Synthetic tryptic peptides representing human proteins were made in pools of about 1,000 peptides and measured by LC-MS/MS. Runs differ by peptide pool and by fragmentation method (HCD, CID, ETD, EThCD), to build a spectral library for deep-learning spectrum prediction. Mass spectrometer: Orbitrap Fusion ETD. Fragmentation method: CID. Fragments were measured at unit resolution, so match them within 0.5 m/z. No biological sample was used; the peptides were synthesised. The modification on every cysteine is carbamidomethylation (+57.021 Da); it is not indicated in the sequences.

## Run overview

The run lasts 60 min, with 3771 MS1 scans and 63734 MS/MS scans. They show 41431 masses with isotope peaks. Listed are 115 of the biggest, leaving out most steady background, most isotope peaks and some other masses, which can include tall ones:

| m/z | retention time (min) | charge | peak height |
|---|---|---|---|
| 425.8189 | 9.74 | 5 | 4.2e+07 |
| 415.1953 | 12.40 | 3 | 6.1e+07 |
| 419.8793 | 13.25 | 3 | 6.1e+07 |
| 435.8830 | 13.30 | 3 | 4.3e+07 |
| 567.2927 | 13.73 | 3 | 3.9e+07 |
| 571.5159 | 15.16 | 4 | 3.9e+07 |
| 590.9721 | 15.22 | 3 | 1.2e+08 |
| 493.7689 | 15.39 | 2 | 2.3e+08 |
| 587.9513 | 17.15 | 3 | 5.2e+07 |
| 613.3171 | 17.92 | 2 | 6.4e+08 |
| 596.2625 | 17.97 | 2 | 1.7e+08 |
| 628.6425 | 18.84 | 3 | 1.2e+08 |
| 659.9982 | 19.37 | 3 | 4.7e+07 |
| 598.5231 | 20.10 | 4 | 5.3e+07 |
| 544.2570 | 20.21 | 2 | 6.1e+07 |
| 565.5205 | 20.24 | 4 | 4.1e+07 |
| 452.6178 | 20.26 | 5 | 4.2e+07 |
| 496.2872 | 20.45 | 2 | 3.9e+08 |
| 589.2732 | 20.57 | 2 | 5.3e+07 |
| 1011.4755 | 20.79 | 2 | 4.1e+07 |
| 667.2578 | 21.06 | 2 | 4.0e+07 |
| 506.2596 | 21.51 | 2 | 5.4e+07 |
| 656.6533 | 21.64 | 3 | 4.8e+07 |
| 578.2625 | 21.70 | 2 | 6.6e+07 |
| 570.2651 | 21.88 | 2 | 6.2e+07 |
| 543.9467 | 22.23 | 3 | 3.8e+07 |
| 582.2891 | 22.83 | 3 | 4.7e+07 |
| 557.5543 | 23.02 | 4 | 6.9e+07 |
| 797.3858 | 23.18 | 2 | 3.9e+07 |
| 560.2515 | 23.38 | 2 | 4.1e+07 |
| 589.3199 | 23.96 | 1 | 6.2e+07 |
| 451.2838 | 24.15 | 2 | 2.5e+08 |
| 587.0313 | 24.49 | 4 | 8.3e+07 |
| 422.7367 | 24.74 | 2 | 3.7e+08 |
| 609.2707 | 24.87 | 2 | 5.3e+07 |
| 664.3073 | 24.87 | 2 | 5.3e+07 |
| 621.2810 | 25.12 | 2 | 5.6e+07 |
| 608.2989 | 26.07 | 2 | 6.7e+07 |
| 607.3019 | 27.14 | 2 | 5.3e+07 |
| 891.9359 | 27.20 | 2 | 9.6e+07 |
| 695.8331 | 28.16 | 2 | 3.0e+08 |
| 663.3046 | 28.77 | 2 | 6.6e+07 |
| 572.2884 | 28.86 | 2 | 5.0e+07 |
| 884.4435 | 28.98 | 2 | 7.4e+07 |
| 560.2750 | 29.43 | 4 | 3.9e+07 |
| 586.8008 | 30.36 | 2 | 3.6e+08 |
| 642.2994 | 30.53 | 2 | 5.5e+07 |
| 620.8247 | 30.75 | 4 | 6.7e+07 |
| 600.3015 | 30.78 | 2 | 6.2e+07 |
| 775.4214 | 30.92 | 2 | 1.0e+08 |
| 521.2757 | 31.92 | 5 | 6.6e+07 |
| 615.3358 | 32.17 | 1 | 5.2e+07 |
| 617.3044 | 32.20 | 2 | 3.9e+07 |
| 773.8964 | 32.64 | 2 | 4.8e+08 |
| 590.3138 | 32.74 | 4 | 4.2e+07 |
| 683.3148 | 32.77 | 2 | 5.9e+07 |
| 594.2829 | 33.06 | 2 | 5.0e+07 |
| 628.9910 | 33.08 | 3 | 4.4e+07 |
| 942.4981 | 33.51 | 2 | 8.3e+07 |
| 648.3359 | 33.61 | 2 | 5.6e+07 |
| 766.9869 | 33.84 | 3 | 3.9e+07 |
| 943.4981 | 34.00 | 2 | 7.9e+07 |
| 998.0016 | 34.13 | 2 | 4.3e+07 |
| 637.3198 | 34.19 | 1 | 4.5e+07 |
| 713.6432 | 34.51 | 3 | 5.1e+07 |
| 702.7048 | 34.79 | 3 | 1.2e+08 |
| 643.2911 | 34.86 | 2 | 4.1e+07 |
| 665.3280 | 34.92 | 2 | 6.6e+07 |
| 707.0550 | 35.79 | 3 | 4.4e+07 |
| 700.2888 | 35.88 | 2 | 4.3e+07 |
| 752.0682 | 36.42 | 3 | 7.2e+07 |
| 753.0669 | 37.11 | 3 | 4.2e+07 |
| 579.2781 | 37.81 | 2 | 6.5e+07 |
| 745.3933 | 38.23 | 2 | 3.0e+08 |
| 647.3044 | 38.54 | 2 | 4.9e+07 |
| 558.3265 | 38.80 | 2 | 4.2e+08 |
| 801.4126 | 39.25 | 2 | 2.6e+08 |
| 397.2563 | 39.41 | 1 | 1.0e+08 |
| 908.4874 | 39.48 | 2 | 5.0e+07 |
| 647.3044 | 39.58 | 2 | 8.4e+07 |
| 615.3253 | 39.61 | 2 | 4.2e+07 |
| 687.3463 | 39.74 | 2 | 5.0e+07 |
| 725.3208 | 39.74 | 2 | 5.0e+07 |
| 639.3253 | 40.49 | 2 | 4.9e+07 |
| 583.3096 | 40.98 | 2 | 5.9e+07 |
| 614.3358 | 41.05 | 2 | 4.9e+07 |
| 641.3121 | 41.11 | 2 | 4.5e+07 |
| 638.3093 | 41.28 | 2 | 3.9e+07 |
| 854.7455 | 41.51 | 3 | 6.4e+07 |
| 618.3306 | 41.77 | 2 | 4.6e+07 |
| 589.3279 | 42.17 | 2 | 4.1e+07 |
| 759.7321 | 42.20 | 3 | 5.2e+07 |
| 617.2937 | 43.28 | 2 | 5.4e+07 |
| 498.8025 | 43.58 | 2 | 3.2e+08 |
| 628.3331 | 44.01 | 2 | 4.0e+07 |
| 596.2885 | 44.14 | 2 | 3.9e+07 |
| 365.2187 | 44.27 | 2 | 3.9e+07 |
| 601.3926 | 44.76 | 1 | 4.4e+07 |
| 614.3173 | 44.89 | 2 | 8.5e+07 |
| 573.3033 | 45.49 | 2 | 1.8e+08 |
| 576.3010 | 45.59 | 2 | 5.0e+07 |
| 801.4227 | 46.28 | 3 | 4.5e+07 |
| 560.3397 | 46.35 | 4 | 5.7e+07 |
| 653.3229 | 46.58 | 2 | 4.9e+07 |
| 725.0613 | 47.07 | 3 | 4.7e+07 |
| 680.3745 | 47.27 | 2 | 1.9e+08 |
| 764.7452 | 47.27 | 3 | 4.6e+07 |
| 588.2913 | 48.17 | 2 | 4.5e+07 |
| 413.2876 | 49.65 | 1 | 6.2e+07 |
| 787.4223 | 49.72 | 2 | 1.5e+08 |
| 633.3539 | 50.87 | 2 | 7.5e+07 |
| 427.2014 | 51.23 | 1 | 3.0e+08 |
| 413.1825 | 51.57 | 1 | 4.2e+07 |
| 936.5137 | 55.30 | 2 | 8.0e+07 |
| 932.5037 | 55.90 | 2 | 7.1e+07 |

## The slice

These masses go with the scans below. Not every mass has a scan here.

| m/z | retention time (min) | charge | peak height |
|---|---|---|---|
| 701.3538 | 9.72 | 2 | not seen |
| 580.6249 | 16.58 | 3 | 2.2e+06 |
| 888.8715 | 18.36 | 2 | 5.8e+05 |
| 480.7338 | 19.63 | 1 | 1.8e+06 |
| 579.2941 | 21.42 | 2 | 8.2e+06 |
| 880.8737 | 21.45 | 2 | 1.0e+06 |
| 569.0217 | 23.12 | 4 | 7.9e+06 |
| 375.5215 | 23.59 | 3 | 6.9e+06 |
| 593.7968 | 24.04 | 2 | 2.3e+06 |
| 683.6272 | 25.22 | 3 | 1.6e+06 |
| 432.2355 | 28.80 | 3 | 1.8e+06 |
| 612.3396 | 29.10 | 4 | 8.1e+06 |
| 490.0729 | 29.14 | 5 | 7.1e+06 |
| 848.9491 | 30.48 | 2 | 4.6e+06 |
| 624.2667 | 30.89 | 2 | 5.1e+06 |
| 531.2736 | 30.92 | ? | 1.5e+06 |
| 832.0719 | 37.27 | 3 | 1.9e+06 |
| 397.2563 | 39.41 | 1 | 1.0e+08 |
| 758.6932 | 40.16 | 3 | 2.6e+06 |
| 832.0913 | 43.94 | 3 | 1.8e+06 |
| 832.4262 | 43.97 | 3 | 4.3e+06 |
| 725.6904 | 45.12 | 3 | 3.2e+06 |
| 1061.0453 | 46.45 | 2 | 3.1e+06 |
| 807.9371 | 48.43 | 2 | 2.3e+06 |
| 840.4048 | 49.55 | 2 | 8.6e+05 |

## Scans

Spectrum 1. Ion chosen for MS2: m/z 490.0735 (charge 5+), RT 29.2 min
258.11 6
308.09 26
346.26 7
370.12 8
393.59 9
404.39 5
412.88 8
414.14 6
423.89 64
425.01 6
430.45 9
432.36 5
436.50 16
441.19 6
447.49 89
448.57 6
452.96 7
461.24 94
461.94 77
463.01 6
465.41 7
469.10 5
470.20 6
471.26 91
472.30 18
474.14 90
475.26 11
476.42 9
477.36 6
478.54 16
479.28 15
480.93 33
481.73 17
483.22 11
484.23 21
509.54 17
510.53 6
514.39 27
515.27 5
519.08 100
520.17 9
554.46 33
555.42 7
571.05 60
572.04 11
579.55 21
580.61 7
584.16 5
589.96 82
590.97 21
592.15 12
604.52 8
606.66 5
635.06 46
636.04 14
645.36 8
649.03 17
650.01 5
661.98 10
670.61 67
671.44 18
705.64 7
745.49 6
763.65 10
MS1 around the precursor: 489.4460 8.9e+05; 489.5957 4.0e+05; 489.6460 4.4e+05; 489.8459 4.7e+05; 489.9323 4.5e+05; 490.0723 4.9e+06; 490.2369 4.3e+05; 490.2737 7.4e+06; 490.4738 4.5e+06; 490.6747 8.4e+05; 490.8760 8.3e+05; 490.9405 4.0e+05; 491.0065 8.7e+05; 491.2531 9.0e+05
Ranked matches:
1. IHLRPPSPEIQAADPPTPRPTR | 0.90
Labelled peaks: y7^2+ at 412.88; y8^2+ at 461.24; y10^2+ at 554.46; y11^2+ at 589.96; y12^3+ at 436.50; y13^3+ at 474.14; b9^2+ at 514.39; b10^2+ at 571.05; b11^2+ at 635.06; b11^3+ at 423.89; b12^2+ at 670.61; b12^3+ at 447.49; b13^3+ at 471.26; b14^2+ at 763.65; b14^3+ at 509.54; y2-H2O at 258.11; b3-H2O at 346.26

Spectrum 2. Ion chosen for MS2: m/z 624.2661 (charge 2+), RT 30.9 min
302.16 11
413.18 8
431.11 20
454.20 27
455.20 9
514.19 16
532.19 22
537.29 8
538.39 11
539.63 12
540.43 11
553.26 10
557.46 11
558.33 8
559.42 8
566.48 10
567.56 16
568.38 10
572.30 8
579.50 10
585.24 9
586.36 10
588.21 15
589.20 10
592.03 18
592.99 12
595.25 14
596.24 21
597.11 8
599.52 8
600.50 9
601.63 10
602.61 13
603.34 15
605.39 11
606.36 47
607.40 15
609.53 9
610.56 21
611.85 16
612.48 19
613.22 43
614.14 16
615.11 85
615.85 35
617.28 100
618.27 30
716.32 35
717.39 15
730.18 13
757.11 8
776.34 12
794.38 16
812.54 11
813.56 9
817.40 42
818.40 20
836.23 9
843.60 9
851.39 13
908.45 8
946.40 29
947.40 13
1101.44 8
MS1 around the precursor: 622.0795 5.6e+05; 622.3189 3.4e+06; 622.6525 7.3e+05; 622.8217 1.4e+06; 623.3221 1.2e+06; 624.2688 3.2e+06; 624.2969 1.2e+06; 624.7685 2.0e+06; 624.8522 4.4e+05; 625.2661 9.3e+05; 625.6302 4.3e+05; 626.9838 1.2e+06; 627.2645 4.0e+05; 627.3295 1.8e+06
Ranked matches:
1. DGEETVYCFK | 0.99
Labelled peaks: y3 at 454.20; y4 at 617.28; y5 at 716.32; y6 at 817.40; y7 at 946.40; y8^2+ at 538.39; b3 at 302.16; b4 at 431.11; b5 at 532.19; b7 at 794.38; b9 at 1101.44; b4-H2O at 413.18; b5-H2O at 514.19; b6-H2O at 613.22; b7-H2O at 776.34; parent-H2O^2+ at 615.11; y3 isotope at 455.20; b6-H2O isotope at 614.14; y4 isotope at 618.27; y5 isotope at 717.39; y6 isotope at 818.40; y7 isotope at 947.40

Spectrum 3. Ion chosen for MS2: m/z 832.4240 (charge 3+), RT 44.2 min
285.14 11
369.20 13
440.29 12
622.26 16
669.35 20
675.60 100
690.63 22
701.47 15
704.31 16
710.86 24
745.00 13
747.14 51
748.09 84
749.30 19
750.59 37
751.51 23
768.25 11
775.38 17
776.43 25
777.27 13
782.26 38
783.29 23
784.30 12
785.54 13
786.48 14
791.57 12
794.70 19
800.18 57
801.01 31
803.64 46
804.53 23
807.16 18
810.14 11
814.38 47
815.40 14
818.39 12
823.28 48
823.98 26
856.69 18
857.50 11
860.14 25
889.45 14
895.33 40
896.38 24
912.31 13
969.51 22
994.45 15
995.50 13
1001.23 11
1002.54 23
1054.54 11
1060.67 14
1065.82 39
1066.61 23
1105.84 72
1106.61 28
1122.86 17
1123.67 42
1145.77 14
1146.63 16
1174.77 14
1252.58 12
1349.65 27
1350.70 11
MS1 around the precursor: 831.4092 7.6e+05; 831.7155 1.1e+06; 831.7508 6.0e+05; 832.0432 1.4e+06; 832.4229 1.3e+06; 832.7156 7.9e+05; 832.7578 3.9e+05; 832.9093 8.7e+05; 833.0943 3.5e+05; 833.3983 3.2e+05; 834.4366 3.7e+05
Ranked matches:
1. HFPEVVQHEEFILLSQGEVEK via the M+1 peak | 0.75
2. HFPEVVQ[+0.9840]HEEFILLSQGEVEK | 0.10
Labelled peaks (top candidate): y7 at 776.43; y8 at 889.45; y9 at 1002.54; y19^2+ at 1105.84; b2 at 285.14; b11^2+ at 690.63; b12^2+ at 747.14; b13^2+ at 803.64; b14^2+ at 860.14; b18^2+ at 1060.67; b20^2+ at 1174.77; y7 isotope at 777.27

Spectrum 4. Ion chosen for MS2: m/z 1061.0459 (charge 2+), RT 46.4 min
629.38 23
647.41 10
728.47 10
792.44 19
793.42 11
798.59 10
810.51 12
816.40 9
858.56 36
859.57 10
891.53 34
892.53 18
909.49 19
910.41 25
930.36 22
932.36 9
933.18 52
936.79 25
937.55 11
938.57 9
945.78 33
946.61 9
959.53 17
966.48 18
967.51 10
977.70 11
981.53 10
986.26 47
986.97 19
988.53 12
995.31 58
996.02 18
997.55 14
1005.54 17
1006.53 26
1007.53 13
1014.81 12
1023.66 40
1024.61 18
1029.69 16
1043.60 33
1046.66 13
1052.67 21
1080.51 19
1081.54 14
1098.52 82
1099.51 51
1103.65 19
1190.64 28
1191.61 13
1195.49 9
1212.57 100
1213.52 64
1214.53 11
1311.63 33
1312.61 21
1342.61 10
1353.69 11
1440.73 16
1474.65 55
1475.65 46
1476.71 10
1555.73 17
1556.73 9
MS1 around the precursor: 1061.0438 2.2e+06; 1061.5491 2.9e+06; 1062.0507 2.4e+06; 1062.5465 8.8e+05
Ranked matches:
1. VGLYTIYVNPANTHQFAVGG | 0.90
Labelled peaks: y8 at 816.40; y9 at 930.36; y11 at 1098.52; y12 at 1212.57; y13 at 1311.63; y14 at 1474.65; b6 at 647.41; b7 at 810.51; b8 at 909.49; y11-H2O at 1080.51; b6-H2O at 629.38; b7-H2O at 792.44; b8-H2O at 891.53; b9-H2O at 1005.54; b9-NH3 at 1006.53; b10-NH3 at 1103.65; b9 or b19^2+ at 1023.66; b7-H2O isotope at 793.42; b8-H2O isotope at 892.53; b9-NH3 isotope at 1007.53; y11 isotope at 1099.51; y12 isotope at 1213.52; y13 isotope at 1312.61; y14 isotope at 1475.65

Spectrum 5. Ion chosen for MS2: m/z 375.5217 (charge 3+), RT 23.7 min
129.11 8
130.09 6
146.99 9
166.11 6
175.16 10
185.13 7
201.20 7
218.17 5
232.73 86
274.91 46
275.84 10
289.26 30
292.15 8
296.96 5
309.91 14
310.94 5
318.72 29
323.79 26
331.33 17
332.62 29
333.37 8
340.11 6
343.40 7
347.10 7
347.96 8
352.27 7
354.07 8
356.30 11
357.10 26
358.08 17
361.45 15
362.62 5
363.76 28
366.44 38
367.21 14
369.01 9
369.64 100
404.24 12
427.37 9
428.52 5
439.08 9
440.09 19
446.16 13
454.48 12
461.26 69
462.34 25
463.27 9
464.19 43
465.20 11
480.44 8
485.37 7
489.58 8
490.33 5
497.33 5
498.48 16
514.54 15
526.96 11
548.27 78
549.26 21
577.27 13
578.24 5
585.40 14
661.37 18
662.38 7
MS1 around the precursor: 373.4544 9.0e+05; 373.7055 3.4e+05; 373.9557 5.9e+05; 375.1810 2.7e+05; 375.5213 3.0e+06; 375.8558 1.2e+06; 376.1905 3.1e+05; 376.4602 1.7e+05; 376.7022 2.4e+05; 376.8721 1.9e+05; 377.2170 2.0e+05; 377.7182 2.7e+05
Ranked matches:
1. PGHGDLSGWAK | 0.99
Labelled peaks: y1 at 146.99; y2 at 218.17; y3 at 404.24; y4 at 461.26; y5 at 548.27; y5^2+ at 274.91; y6 at 661.37; y6^2+ at 331.33; y10^2+ at 514.54; b3 at 292.15; b4^2+ at 175.16; b5 at 464.19; b5^2+ at 232.73; b6 at 577.27; b6^2+ at 289.26; b7^2+ at 332.62; b8^2+ at 361.45; b9^2+ at 454.48; y1-H2O at 129.11; y2-NH3 at 201.20; parent-H2O^3+ at 369.64; y4 isotope at 462.34; b5 isotope at 465.20; y5 isotope at 549.26; b6 isotope at 578.24; y6 isotope at 662.38

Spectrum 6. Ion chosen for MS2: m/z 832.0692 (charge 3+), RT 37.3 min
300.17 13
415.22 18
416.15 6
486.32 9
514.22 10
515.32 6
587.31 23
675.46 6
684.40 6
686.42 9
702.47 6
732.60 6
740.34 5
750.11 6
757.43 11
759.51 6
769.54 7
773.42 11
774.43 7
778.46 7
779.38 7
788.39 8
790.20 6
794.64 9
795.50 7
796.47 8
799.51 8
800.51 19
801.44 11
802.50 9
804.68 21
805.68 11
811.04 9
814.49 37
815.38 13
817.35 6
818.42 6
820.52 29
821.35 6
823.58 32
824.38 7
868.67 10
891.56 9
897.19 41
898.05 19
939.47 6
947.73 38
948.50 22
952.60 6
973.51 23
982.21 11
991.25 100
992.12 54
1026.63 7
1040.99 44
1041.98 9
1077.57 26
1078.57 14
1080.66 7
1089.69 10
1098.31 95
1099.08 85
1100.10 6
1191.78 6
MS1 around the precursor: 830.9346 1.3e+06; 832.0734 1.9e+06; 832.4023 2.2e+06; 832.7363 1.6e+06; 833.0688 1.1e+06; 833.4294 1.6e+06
Ranked matches:
1. LWDVSTGQCVYGIQTHTCAAVK | 0.90
Labelled peaks: y15^2+ at 868.67; y16^2+ at 897.19; y17^2+ at 947.73; y18^2+ at 991.25; y19^2+ at 1040.99; y20^2+ at 1098.31; y21^3+ at 794.64; b2 at 300.17; b3 at 415.22; b4 at 514.22; b6 at 702.47; b7 at 759.51; b13^2+ at 740.34; b19^2+ at 1089.69; b19-H2O^2+ at 1080.66; a4 at 486.32; y14^2+ or b14^2+ at 804.68; b3 isotope at 416.15

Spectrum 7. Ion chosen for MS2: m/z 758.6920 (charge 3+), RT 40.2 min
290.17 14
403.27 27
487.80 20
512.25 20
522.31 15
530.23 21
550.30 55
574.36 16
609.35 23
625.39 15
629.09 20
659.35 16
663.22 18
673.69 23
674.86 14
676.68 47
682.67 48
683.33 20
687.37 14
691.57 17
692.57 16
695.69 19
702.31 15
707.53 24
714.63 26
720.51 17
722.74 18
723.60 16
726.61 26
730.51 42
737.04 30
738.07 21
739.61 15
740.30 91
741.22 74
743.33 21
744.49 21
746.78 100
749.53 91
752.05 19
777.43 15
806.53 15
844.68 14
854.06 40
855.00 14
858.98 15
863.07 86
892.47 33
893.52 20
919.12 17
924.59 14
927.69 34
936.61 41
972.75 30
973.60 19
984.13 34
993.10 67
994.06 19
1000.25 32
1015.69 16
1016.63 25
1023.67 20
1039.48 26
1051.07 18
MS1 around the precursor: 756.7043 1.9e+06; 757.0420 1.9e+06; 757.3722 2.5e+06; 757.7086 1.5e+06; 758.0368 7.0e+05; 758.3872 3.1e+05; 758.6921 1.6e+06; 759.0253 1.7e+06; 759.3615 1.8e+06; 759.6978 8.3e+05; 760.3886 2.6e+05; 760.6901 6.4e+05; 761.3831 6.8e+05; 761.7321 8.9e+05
Ranked matches:
1. RVSSQAEDTSSSFDNLFIDR | 0.99
Labelled peaks: y2 at 290.17; y3 at 403.27; y4 at 550.30; y5 at 663.22; y6 at 777.43; y7 at 892.47; y8 at 1039.48; y15^2+ at 858.98; b9^2+ at 487.80; b14^2+ at 749.53; b15^2+ at 806.53; b16^2+ at 863.07; b17^2+ at 936.61; b18^2+ at 993.10; b16-H2O^2+ at 854.06; b18-H2O^2+ at 984.13; b7-H2O or b14-H2O^2+ at 740.30; y7 isotope at 893.52

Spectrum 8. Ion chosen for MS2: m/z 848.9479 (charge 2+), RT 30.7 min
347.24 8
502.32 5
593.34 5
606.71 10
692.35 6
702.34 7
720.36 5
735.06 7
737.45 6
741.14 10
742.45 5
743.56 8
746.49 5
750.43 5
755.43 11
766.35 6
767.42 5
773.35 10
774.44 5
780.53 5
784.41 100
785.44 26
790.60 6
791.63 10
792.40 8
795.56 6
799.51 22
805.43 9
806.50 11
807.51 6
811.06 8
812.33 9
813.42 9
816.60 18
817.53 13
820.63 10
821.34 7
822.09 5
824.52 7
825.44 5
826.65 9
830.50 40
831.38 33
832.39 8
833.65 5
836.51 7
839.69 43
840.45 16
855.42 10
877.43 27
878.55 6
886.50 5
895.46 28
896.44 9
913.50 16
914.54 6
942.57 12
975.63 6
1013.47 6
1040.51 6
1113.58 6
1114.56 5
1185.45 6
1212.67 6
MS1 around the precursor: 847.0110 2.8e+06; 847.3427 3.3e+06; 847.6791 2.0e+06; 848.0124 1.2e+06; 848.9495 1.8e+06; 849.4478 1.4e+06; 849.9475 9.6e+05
Ranked matches:
1. IDAVIATASAPPSSSPGR | 0.90
Labelled peaks: y8 at 784.41; y9 at 855.42; y10 at 942.57; y11 at 1013.47; y13^2+ at 593.34; y16^2+ at 735.06; b8 at 755.43; b10 at 913.50; y8-H2O at 766.35; b8-H2O at 737.45; b9-H2O at 824.52; b10-H2O at 895.46; parent-H2O^2+ at 839.69; y8 isotope at 785.44; b10-H2O isotope at 896.44; b10 isotope at 914.54

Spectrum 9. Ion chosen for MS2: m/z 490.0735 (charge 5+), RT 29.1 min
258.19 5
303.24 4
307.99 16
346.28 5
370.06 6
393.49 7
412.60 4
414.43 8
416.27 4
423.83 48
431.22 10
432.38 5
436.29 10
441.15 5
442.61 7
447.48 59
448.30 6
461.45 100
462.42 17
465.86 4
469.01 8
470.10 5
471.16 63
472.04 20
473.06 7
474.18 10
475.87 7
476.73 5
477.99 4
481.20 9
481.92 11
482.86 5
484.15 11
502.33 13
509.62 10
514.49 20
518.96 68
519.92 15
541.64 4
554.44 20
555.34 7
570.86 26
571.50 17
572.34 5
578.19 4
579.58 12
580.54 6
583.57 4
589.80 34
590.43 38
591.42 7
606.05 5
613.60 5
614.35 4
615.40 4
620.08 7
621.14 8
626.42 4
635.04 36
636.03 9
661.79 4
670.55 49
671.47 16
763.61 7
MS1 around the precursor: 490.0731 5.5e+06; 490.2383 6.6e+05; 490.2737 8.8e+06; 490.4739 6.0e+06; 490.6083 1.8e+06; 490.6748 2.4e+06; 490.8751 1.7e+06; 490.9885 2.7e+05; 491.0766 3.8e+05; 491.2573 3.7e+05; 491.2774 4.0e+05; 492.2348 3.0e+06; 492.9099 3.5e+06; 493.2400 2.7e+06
Same precursor as scan 1 and at about the same time. The peaks in common include scan 1's b12^2+, b12^3+, b13^3+, b14^3+, y8^2+, y10^2+, y11^2+ and y13^3+.
Ranked matches:
1. IHLRPPSPEIQAADPPTPRPTR | 0.90
Labelled peaks: y5 at 626.42; y8^2+ at 461.45; y9^2+ at 518.96; y10^2+ at 554.44; y11^2+ at 589.80; y13^3+ at 474.18; b9^2+ at 514.49; b10^2+ at 570.86; b11^2+ at 635.04; b11^3+ at 423.83; b12^2+ at 670.55; b12^3+ at 447.48; b13^3+ at 471.16; b14^3+ at 509.62; y2-H2O at 258.19; b4-H2O at 502.33

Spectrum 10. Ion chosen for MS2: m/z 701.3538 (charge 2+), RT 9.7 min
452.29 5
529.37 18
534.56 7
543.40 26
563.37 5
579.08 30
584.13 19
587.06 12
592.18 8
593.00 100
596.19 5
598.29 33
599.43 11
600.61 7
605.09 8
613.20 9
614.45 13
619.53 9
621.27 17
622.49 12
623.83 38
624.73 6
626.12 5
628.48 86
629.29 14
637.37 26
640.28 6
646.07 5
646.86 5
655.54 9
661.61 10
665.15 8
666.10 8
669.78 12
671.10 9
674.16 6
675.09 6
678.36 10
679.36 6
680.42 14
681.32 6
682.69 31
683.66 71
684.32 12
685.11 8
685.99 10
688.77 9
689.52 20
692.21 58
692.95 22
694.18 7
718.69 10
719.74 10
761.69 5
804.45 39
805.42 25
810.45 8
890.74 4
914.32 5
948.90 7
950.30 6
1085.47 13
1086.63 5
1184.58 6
Ranked matches:
1. GPGHRSPDSGHVAK | 0.99
Labelled peaks: y6 at 598.29; y8 at 810.45; b6 at 592.18; b7 at 689.52; b8 at 804.45; b11 at 1085.47; b11^2+ at 543.40; b12 at 1184.58; b12^2+ at 593.00; b13^2+ at 628.48; parent-H2O^2+ at 692.21; y6 isotope at 599.43; b8 isotope at 805.42; b11 isotope at 1086.63

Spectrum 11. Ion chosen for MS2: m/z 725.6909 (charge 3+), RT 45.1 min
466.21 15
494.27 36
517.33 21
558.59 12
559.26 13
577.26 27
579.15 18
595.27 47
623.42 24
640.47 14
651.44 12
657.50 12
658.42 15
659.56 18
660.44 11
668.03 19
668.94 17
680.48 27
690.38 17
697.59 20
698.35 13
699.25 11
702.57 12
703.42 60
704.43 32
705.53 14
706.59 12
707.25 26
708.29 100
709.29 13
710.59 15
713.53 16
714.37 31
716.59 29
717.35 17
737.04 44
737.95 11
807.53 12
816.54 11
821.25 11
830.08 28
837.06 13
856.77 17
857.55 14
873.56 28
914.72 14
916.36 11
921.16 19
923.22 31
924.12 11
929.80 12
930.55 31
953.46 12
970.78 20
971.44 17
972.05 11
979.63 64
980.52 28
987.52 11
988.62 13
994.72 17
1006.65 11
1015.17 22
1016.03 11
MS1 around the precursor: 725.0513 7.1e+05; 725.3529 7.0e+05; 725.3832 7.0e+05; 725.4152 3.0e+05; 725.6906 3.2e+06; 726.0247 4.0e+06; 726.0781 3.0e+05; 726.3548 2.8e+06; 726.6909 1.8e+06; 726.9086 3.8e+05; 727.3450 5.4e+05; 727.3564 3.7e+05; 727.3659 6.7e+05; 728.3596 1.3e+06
Ranked matches:
1. DAGSPSKDSAAEENLWSLVAK | 0.99
Labelled peaks: y5 at 517.33; y6 at 703.42; y7 at 816.54; y8 at 930.55; y10^2+ at 595.27; y17^2+ at 923.22; b10 at 916.36; b11 at 987.52; b11^2+ at 494.27; b13^2+ at 623.42; b14^2+ at 680.48; b15^2+ at 737.04; b16^2+ at 830.08; b17^2+ at 873.56; b19^2+ at 979.63; b20^2+ at 1015.17; y6 isotope at 704.43

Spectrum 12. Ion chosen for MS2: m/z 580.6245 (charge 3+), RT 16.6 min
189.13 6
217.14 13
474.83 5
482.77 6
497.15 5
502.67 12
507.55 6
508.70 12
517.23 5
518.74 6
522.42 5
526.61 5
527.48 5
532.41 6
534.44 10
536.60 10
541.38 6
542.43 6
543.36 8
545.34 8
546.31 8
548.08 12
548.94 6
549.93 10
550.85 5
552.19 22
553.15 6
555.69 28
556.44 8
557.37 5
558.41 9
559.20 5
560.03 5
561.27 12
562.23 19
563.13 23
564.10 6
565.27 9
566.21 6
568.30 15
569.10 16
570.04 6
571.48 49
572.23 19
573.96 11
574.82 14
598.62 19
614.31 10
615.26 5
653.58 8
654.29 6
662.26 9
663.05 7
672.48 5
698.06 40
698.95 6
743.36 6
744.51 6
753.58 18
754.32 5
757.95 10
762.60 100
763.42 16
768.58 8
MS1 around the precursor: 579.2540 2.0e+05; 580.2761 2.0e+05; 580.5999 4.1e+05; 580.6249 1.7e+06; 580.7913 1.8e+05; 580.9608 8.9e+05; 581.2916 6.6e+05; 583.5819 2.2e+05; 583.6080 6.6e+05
Ranked matches:
1. SEEAQKPNLEGSVSHK | 0.99
Labelled peaks: y6 at 614.31; y7 at 743.36; y10^2+ at 534.44; y11^2+ at 598.62; y12^2+ at 662.26; y13^2+ at 698.06; y14^2+ at 762.60; y14^3+ at 508.70; b2 at 217.14; b5 at 545.34; a2 at 189.13; parent-H2O^3+ at 574.82; y6 isotope at 615.26

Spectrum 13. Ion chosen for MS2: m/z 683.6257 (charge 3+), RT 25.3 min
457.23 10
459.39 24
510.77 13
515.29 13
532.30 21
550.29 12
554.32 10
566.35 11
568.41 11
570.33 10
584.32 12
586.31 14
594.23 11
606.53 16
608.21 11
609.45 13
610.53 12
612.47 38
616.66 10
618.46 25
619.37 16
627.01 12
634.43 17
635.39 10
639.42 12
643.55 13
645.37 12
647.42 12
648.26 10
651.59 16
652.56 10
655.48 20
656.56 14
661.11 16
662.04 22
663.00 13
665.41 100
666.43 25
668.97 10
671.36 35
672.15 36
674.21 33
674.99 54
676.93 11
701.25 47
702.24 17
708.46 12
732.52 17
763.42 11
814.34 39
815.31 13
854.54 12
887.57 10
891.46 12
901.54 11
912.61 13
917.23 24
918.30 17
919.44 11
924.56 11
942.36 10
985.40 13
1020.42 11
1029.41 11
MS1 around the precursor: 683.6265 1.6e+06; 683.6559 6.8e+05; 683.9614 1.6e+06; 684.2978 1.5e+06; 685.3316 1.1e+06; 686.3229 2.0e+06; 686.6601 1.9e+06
Ranked matches:
1. YKQDVEGAESQLDEDEHG | 0.99
Labelled peaks: y4 at 457.23; y5 at 586.31; y6 at 701.25; y7 at 814.34; y8 at 942.36; y9 at 1029.41; y9^2+ at 515.29; y13^2+ at 708.46; b5 at 634.43; b6 at 763.42; b8 at 891.46; b9 at 1020.42; b9^2+ at 510.77; b10^2+ at 554.32; b11^2+ at 618.46; b12^2+ at 674.99; b13^2+ at 732.52; b15^2+ at 854.54; y6 isotope at 702.24

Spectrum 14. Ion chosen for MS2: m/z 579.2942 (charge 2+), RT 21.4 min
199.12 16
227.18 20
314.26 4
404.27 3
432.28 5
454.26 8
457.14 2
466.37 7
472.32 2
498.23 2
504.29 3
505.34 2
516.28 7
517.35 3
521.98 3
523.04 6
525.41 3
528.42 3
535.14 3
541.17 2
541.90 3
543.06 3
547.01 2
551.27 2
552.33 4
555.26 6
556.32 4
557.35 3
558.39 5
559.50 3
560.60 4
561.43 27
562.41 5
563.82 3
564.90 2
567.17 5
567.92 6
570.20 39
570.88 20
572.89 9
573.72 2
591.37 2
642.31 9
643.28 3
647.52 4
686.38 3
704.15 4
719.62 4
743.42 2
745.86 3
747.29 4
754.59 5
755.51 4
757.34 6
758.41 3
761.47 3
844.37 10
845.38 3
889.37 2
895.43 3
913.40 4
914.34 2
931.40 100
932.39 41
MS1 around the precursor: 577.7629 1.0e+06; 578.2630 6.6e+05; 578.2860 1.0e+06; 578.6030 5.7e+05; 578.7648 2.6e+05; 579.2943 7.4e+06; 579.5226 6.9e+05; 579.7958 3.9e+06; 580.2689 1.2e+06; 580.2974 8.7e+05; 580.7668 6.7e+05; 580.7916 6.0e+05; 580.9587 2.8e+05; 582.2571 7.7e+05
Ranked matches:
1. IISSDSTGQLH | 0.99
Labelled peaks: y4 at 454.26; y5 at 555.26; y6 at 642.31; y7 at 757.34; y8 at 844.37; y9 at 931.40; b2 at 227.18; b3 at 314.26; b5 at 516.28; b8 at 761.47; b9 at 889.37; y9-H2O at 913.40; b5-H2O at 498.23; b7-H2O at 686.38; b8-H2O at 743.42; a2 at 199.12; parent-H2O^2+ at 570.20; b5 isotope at 517.35; y6 isotope at 643.28; y7 isotope at 758.41; y8 isotope at 845.38; y9 isotope at 932.39

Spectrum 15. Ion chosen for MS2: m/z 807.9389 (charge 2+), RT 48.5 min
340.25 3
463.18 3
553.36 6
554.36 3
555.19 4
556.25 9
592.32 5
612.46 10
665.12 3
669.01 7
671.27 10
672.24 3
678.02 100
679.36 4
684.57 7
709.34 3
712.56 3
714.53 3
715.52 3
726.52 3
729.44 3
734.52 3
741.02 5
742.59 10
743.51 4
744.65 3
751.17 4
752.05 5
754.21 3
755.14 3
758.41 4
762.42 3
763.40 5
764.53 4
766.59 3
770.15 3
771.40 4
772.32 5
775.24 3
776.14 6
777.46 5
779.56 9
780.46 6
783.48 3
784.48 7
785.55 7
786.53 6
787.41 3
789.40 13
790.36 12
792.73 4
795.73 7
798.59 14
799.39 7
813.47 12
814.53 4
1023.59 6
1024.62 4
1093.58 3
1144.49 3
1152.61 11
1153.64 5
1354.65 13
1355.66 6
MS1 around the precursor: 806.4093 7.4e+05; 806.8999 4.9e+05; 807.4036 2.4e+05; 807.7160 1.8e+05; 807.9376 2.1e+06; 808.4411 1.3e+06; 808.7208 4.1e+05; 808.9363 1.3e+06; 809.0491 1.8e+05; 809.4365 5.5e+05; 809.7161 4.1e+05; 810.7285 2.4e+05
Ranked matches:
1. IFPIKDVPLETDDL | 0.99
Labelled peaks: y4 at 463.18; y5 at 592.32; y10 at 1144.49; y12 at 1354.65; y12^2+ at 678.02; b6 at 714.53; b7 at 813.47; b9 at 1023.59; b10 at 1152.61; b3-H2O at 340.25; b13^2+ or y13-H2O^2+ at 742.59; parent-H2O^2+ at 798.59; b7 isotope at 814.53; b9 isotope at 1024.62; b10 isotope at 1153.64; y12 isotope at 1355.66

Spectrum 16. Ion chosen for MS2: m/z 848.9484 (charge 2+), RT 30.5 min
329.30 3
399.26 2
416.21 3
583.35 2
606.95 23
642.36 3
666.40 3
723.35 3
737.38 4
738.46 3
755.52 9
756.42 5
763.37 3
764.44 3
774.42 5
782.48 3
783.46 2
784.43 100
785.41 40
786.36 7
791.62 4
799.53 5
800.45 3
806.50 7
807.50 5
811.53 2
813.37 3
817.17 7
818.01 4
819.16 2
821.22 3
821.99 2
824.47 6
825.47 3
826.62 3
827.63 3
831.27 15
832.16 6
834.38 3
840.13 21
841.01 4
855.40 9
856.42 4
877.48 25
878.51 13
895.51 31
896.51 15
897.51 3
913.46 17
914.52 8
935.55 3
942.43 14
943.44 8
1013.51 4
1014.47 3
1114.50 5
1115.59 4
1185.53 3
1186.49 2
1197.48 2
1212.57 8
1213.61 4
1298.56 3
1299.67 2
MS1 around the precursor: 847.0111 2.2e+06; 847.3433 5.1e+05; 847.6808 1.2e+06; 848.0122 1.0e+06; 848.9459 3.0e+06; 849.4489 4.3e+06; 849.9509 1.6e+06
Same precursor as scan 8 and at about the same time. The peaks in common include that scan's b8, b10, y8, y9, y10 and y11.
Ranked matches:
1. IDAVIATASAPPSSSPGR | 0.99
Labelled peaks: y3 at 329.30; y4 at 416.21; y8 at 784.43; y9 at 855.40; y10 at 942.43; y11 at 1013.51; y12 at 1114.50; y13 at 1185.53; y14 at 1298.56; b6 at 583.35; b8 at 755.52; b10 at 913.46; b7-H2O at 666.40; b8-H2O at 737.38; b9-H2O at 824.47; b10-H2O at 895.51; parent-H2O^2+ at 840.13; b8 isotope at 756.42; y8 isotope at 785.41; b9-H2O isotope at 825.47; y9 isotope at 856.42; b10-H2O isotope at 896.51; b10 isotope at 914.52; y10 isotope at 943.44; y11 isotope at 1014.47; y12 isotope at 1115.59; y13 isotope at 1186.49; y14 isotope at 1299.67

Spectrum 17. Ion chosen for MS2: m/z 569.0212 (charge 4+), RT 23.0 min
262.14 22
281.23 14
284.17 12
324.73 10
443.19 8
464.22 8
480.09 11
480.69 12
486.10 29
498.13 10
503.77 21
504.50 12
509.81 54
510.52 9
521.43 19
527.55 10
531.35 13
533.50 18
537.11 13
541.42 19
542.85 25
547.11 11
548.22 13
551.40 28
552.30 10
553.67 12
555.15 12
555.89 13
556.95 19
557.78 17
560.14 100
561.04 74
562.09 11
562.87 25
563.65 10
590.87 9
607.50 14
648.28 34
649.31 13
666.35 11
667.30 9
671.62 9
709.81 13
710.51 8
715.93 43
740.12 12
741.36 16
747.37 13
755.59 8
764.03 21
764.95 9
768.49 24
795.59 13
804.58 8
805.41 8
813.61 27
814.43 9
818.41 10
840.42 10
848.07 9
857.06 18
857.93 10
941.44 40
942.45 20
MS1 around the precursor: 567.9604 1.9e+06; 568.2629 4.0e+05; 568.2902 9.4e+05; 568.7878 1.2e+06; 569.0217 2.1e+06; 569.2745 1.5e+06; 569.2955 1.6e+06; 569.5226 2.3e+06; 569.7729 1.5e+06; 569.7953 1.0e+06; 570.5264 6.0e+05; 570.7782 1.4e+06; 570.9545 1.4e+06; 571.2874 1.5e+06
Ranked matches:
1. KFSPSHSSMSHLEAVSPSDSR | 0.99
Labelled peaks: y2 at 262.14; y4 at 464.22; y6 at 648.28; y7 at 747.37; y8 at 818.41; y15^2+ at 795.59; y20^3+ at 715.93; b11^2+ at 607.50; b14^2+ at 764.03; b14^3+ at 509.81; b15^2+ at 813.61; b16^2+ at 857.06; b6-H2O at 666.35; b8-H2O at 840.42; y6 isotope at 649.31

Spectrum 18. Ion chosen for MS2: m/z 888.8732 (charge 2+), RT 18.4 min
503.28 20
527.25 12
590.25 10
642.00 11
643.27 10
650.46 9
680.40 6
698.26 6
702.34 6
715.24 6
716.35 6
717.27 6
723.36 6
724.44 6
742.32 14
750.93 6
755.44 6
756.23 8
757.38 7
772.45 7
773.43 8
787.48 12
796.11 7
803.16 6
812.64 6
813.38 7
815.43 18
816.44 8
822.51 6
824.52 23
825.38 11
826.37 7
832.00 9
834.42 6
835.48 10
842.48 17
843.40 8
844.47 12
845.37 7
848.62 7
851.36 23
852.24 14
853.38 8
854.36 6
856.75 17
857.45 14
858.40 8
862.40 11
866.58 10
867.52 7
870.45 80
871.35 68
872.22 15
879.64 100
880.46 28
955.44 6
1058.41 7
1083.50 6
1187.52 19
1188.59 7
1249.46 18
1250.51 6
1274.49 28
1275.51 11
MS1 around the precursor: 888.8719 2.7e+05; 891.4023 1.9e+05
Ranked matches:
1. M[+15.9949]ERPLENGDESPDSQG | 0.99
Labelled peaks: y5 at 503.28; y6 at 590.25; y8 at 834.42; y14^2+ at 750.93; y15^2+ at 815.43; b5 at 643.27; b6 at 772.45; b9 at 1058.41; b10 at 1187.52; b11 at 1274.49; b14^2+ at 787.48; y7-NH3 at 702.34; b6-NH3 at 755.44; parent-H2O^2+ at 879.64; b10 isotope at 1188.59; b11 isotope at 1275.51

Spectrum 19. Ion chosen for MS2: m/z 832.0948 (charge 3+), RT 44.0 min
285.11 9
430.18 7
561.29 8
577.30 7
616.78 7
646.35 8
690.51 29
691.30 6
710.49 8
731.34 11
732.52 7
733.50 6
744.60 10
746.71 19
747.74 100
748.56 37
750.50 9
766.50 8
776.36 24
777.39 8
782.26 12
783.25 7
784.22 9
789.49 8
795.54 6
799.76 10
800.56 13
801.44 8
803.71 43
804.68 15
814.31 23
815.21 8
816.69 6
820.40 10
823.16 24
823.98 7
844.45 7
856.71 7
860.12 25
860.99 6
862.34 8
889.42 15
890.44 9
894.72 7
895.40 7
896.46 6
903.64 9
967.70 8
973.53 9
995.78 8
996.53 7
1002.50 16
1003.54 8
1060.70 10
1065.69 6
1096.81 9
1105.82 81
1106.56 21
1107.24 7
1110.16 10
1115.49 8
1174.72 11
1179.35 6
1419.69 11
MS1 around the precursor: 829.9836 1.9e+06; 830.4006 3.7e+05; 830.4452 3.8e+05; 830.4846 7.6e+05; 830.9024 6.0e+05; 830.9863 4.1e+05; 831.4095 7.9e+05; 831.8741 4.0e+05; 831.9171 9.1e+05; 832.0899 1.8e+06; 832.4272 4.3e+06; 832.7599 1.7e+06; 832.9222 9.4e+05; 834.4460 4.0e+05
Ranked matches:
1. HFPEVVQHEEFILLSQGEVEK | 0.99
Labelled peaks: y5 at 561.29; y7 at 776.36; y8 at 889.42; y9 at 1002.50; y10 at 1115.49; y19^2+ at 1105.82; y20^2+ at 1179.35; b2 at 285.11; b10^2+ at 616.78; b11^2+ at 690.51; b12^2+ at 746.71; b13^2+ at 803.71; b14^2+ at 860.12; b15^2+ at 903.64; b16^2+ at 967.70; b18^2+ at 1060.70; b19^2+ at 1110.16; b20^2+ at 1174.72; b7-NH3 or y14-H2O^2+ at 820.40; y7 isotope at 777.39; y8 isotope at 890.44; y9 isotope at 1003.54

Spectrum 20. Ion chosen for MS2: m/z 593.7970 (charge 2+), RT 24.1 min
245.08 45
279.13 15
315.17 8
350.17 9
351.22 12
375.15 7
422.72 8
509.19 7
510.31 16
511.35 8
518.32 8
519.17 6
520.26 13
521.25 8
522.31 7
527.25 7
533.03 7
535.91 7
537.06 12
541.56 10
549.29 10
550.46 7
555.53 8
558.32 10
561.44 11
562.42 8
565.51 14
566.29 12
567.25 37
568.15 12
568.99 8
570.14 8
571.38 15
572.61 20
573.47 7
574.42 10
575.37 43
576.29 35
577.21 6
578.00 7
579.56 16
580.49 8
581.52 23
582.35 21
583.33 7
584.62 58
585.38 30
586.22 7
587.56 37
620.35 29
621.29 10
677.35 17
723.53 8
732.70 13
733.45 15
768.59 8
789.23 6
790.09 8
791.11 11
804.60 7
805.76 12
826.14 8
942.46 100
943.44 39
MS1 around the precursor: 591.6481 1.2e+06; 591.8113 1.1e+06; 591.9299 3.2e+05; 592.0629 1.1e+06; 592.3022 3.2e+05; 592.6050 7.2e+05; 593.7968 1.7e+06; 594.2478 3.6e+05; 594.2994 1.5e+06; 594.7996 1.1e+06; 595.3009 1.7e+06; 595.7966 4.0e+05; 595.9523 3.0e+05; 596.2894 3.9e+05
Ranked matches:
1. SHPQGLGPPAPE | 0.90
Labelled peaks: y2 at 245.08; y5 at 510.31; y6 at 567.25; b6 at 620.35; b7 at 677.35; b10 at 942.46; y6-H2O at 549.29; parent-H2O^2+ at 584.62; y6 isotope at 568.15; b6 isotope at 621.29; b10 isotope at 943.44

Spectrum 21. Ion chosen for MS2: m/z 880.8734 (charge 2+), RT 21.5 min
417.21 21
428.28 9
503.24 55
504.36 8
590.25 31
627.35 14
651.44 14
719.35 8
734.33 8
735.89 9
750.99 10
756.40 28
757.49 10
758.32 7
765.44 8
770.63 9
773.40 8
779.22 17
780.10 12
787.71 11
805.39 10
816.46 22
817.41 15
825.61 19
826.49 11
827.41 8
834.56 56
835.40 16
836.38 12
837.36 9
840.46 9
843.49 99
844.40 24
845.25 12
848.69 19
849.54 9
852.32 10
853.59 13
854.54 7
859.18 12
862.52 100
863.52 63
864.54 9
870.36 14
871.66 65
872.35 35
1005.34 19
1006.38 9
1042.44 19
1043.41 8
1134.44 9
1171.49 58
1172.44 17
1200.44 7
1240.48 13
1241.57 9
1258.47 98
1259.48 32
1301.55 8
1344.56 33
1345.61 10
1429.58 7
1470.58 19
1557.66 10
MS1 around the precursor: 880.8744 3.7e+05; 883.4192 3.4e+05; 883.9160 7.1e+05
Compared with scan 18, this peptide measures about 16.00 Da lighter. Recurring here: that scan's y5, y6 and y14^2+. Shifted by that mass: scan 18's b5 to 627.35, b6 to 756.40, b9 to 1042.44, b10 to 1171.49, b11 to 1258.47.
Ranked matches:
1. MERPLENGDESPDSQG | 0.99
Labelled peaks: y5 at 503.24; y6 at 590.25; y7 at 719.35; y10 at 1005.34; y11 at 1134.44; y13 at 1344.56; y14^2+ at 750.99; b3 at 417.21; b5 at 627.35; b6 at 756.40; b7 at 870.36; b9 at 1042.44; b10 at 1171.49; b11 at 1258.47; b13 at 1470.58; b13^2+ at 735.89; b14 at 1557.66; b15^2+ at 843.49; b7-H2O at 852.32; b11-H2O at 1240.48; y8 or b15-H2O^2+ at 834.56; parent-H2O^2+ at 871.66; y5 isotope at 504.36; b6 isotope at 757.49; y10 isotope at 1006.38; b9 isotope at 1043.41; b10 isotope at 1172.44; b11-H2O isotope at 1241.57; b11 isotope at 1259.48; y13 isotope at 1345.61

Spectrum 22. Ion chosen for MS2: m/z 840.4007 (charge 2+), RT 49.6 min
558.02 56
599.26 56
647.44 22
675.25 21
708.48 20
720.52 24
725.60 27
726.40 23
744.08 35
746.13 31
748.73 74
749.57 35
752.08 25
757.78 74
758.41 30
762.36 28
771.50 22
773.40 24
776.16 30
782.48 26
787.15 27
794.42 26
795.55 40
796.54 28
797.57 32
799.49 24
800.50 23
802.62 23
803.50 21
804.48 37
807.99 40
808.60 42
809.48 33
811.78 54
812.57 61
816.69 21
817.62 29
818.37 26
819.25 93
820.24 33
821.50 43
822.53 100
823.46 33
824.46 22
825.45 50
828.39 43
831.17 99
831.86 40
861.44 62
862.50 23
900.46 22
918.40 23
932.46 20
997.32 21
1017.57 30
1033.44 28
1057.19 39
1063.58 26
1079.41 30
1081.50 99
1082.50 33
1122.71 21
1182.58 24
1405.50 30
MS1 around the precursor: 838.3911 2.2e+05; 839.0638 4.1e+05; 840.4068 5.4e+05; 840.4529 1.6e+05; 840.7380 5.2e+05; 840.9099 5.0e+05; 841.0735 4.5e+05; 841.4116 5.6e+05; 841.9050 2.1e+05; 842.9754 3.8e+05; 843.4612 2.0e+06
Ranked matches:
1. EFDRVTLGYTQGFF | 0.90
Labelled peaks: y5 at 599.26; y6 at 762.36; y7 at 819.25; y8 at 932.46; y9 at 1033.44; y13^2+ at 776.16; b5 at 647.44; b7 at 861.44; b8 at 918.40; b9 at 1081.50; b10 at 1182.58; b8-H2O at 900.46; b9-H2O at 1063.58; parent-H2O^2+ at 831.17; y7 isotope at 820.24; b7 isotope at 862.50; b9 isotope at 1082.50

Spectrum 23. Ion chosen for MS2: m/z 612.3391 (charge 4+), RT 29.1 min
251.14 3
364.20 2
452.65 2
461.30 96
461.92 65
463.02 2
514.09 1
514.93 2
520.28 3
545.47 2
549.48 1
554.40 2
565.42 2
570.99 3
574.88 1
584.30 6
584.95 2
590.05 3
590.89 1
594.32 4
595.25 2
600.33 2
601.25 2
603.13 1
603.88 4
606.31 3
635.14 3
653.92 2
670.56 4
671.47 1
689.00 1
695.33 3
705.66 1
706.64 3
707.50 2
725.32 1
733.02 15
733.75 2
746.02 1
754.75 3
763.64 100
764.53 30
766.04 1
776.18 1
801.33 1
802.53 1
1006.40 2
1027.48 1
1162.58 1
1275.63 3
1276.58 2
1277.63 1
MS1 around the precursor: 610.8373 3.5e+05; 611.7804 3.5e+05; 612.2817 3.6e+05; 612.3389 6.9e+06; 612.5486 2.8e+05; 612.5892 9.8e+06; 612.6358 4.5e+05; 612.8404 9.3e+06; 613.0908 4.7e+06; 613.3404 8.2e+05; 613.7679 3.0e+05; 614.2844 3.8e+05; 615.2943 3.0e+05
Same neutral mass as scan 1, in a different charge state and at about the same time. Recurring here: that scan's b10^2+, b11^2+, b12^2+, b14^2+, y8^2+ and y11^2+.
Ranked matches:
1. IHLRPPSPEIQAADPPTPRPTR | 0.90
Labelled peaks: y8^2+ at 461.30; y11^2+ at 590.05; y19^3+ at 695.33; y20^3+ at 733.02; b2 at 251.14; b4 at 520.28; b10^2+ at 570.99; b11^2+ at 635.14; b12^2+ at 670.56; b14^2+ at 763.64

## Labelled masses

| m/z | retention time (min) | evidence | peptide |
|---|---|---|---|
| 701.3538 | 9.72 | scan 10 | GPGHRSPDSGHVAK |
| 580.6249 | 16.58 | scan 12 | SEEAQKPNLEGSVSHK |
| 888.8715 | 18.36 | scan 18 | M[+15.9949]ERPLENGDESPDSQG |
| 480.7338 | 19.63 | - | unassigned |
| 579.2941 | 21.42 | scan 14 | IISSDSTGQLH |
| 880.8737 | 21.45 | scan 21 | MERPLENGDESPDSQG |
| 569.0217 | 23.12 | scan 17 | KFSPSHSSMSHLEAVSPSDSR |
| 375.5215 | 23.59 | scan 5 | PGHGDLSGWAK |
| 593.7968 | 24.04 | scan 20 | SHPQGLGPPAPE |
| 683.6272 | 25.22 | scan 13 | YKQDVEGAESQLDEDEHG |
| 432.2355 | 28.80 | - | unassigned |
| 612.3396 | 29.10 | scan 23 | IHLRPPSPEIQAADPPTPRPTR |
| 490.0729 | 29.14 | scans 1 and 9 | IHLRPPSPEIQAADPPTPRPTR |
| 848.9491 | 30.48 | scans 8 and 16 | IDAVIATASAPPSSSPGR |
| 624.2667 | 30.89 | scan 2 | DGEETVYCFK |
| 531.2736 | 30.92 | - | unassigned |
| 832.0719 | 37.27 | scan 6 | LWDVSTGQCVYGIQTHTCAAVK |
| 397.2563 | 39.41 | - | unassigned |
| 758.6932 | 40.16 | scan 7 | RVSSQAEDTSSSFDNLFIDR |
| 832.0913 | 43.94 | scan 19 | HFPEVVQHEEFILLSQGEVEK |
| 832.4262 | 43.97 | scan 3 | HFPEVVQHEEFILLSQGEVEK via the M+1 peak (uncertain) |
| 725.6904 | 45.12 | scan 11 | DAGSPSKDSAAEENLWSLVAK |
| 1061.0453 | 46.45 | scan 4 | VGLYTIYVNPANTHQFAVGG |
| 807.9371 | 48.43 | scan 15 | IFPIKDVPLETDDL |
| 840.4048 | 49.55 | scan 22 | EFDRVTLGYTQGFF |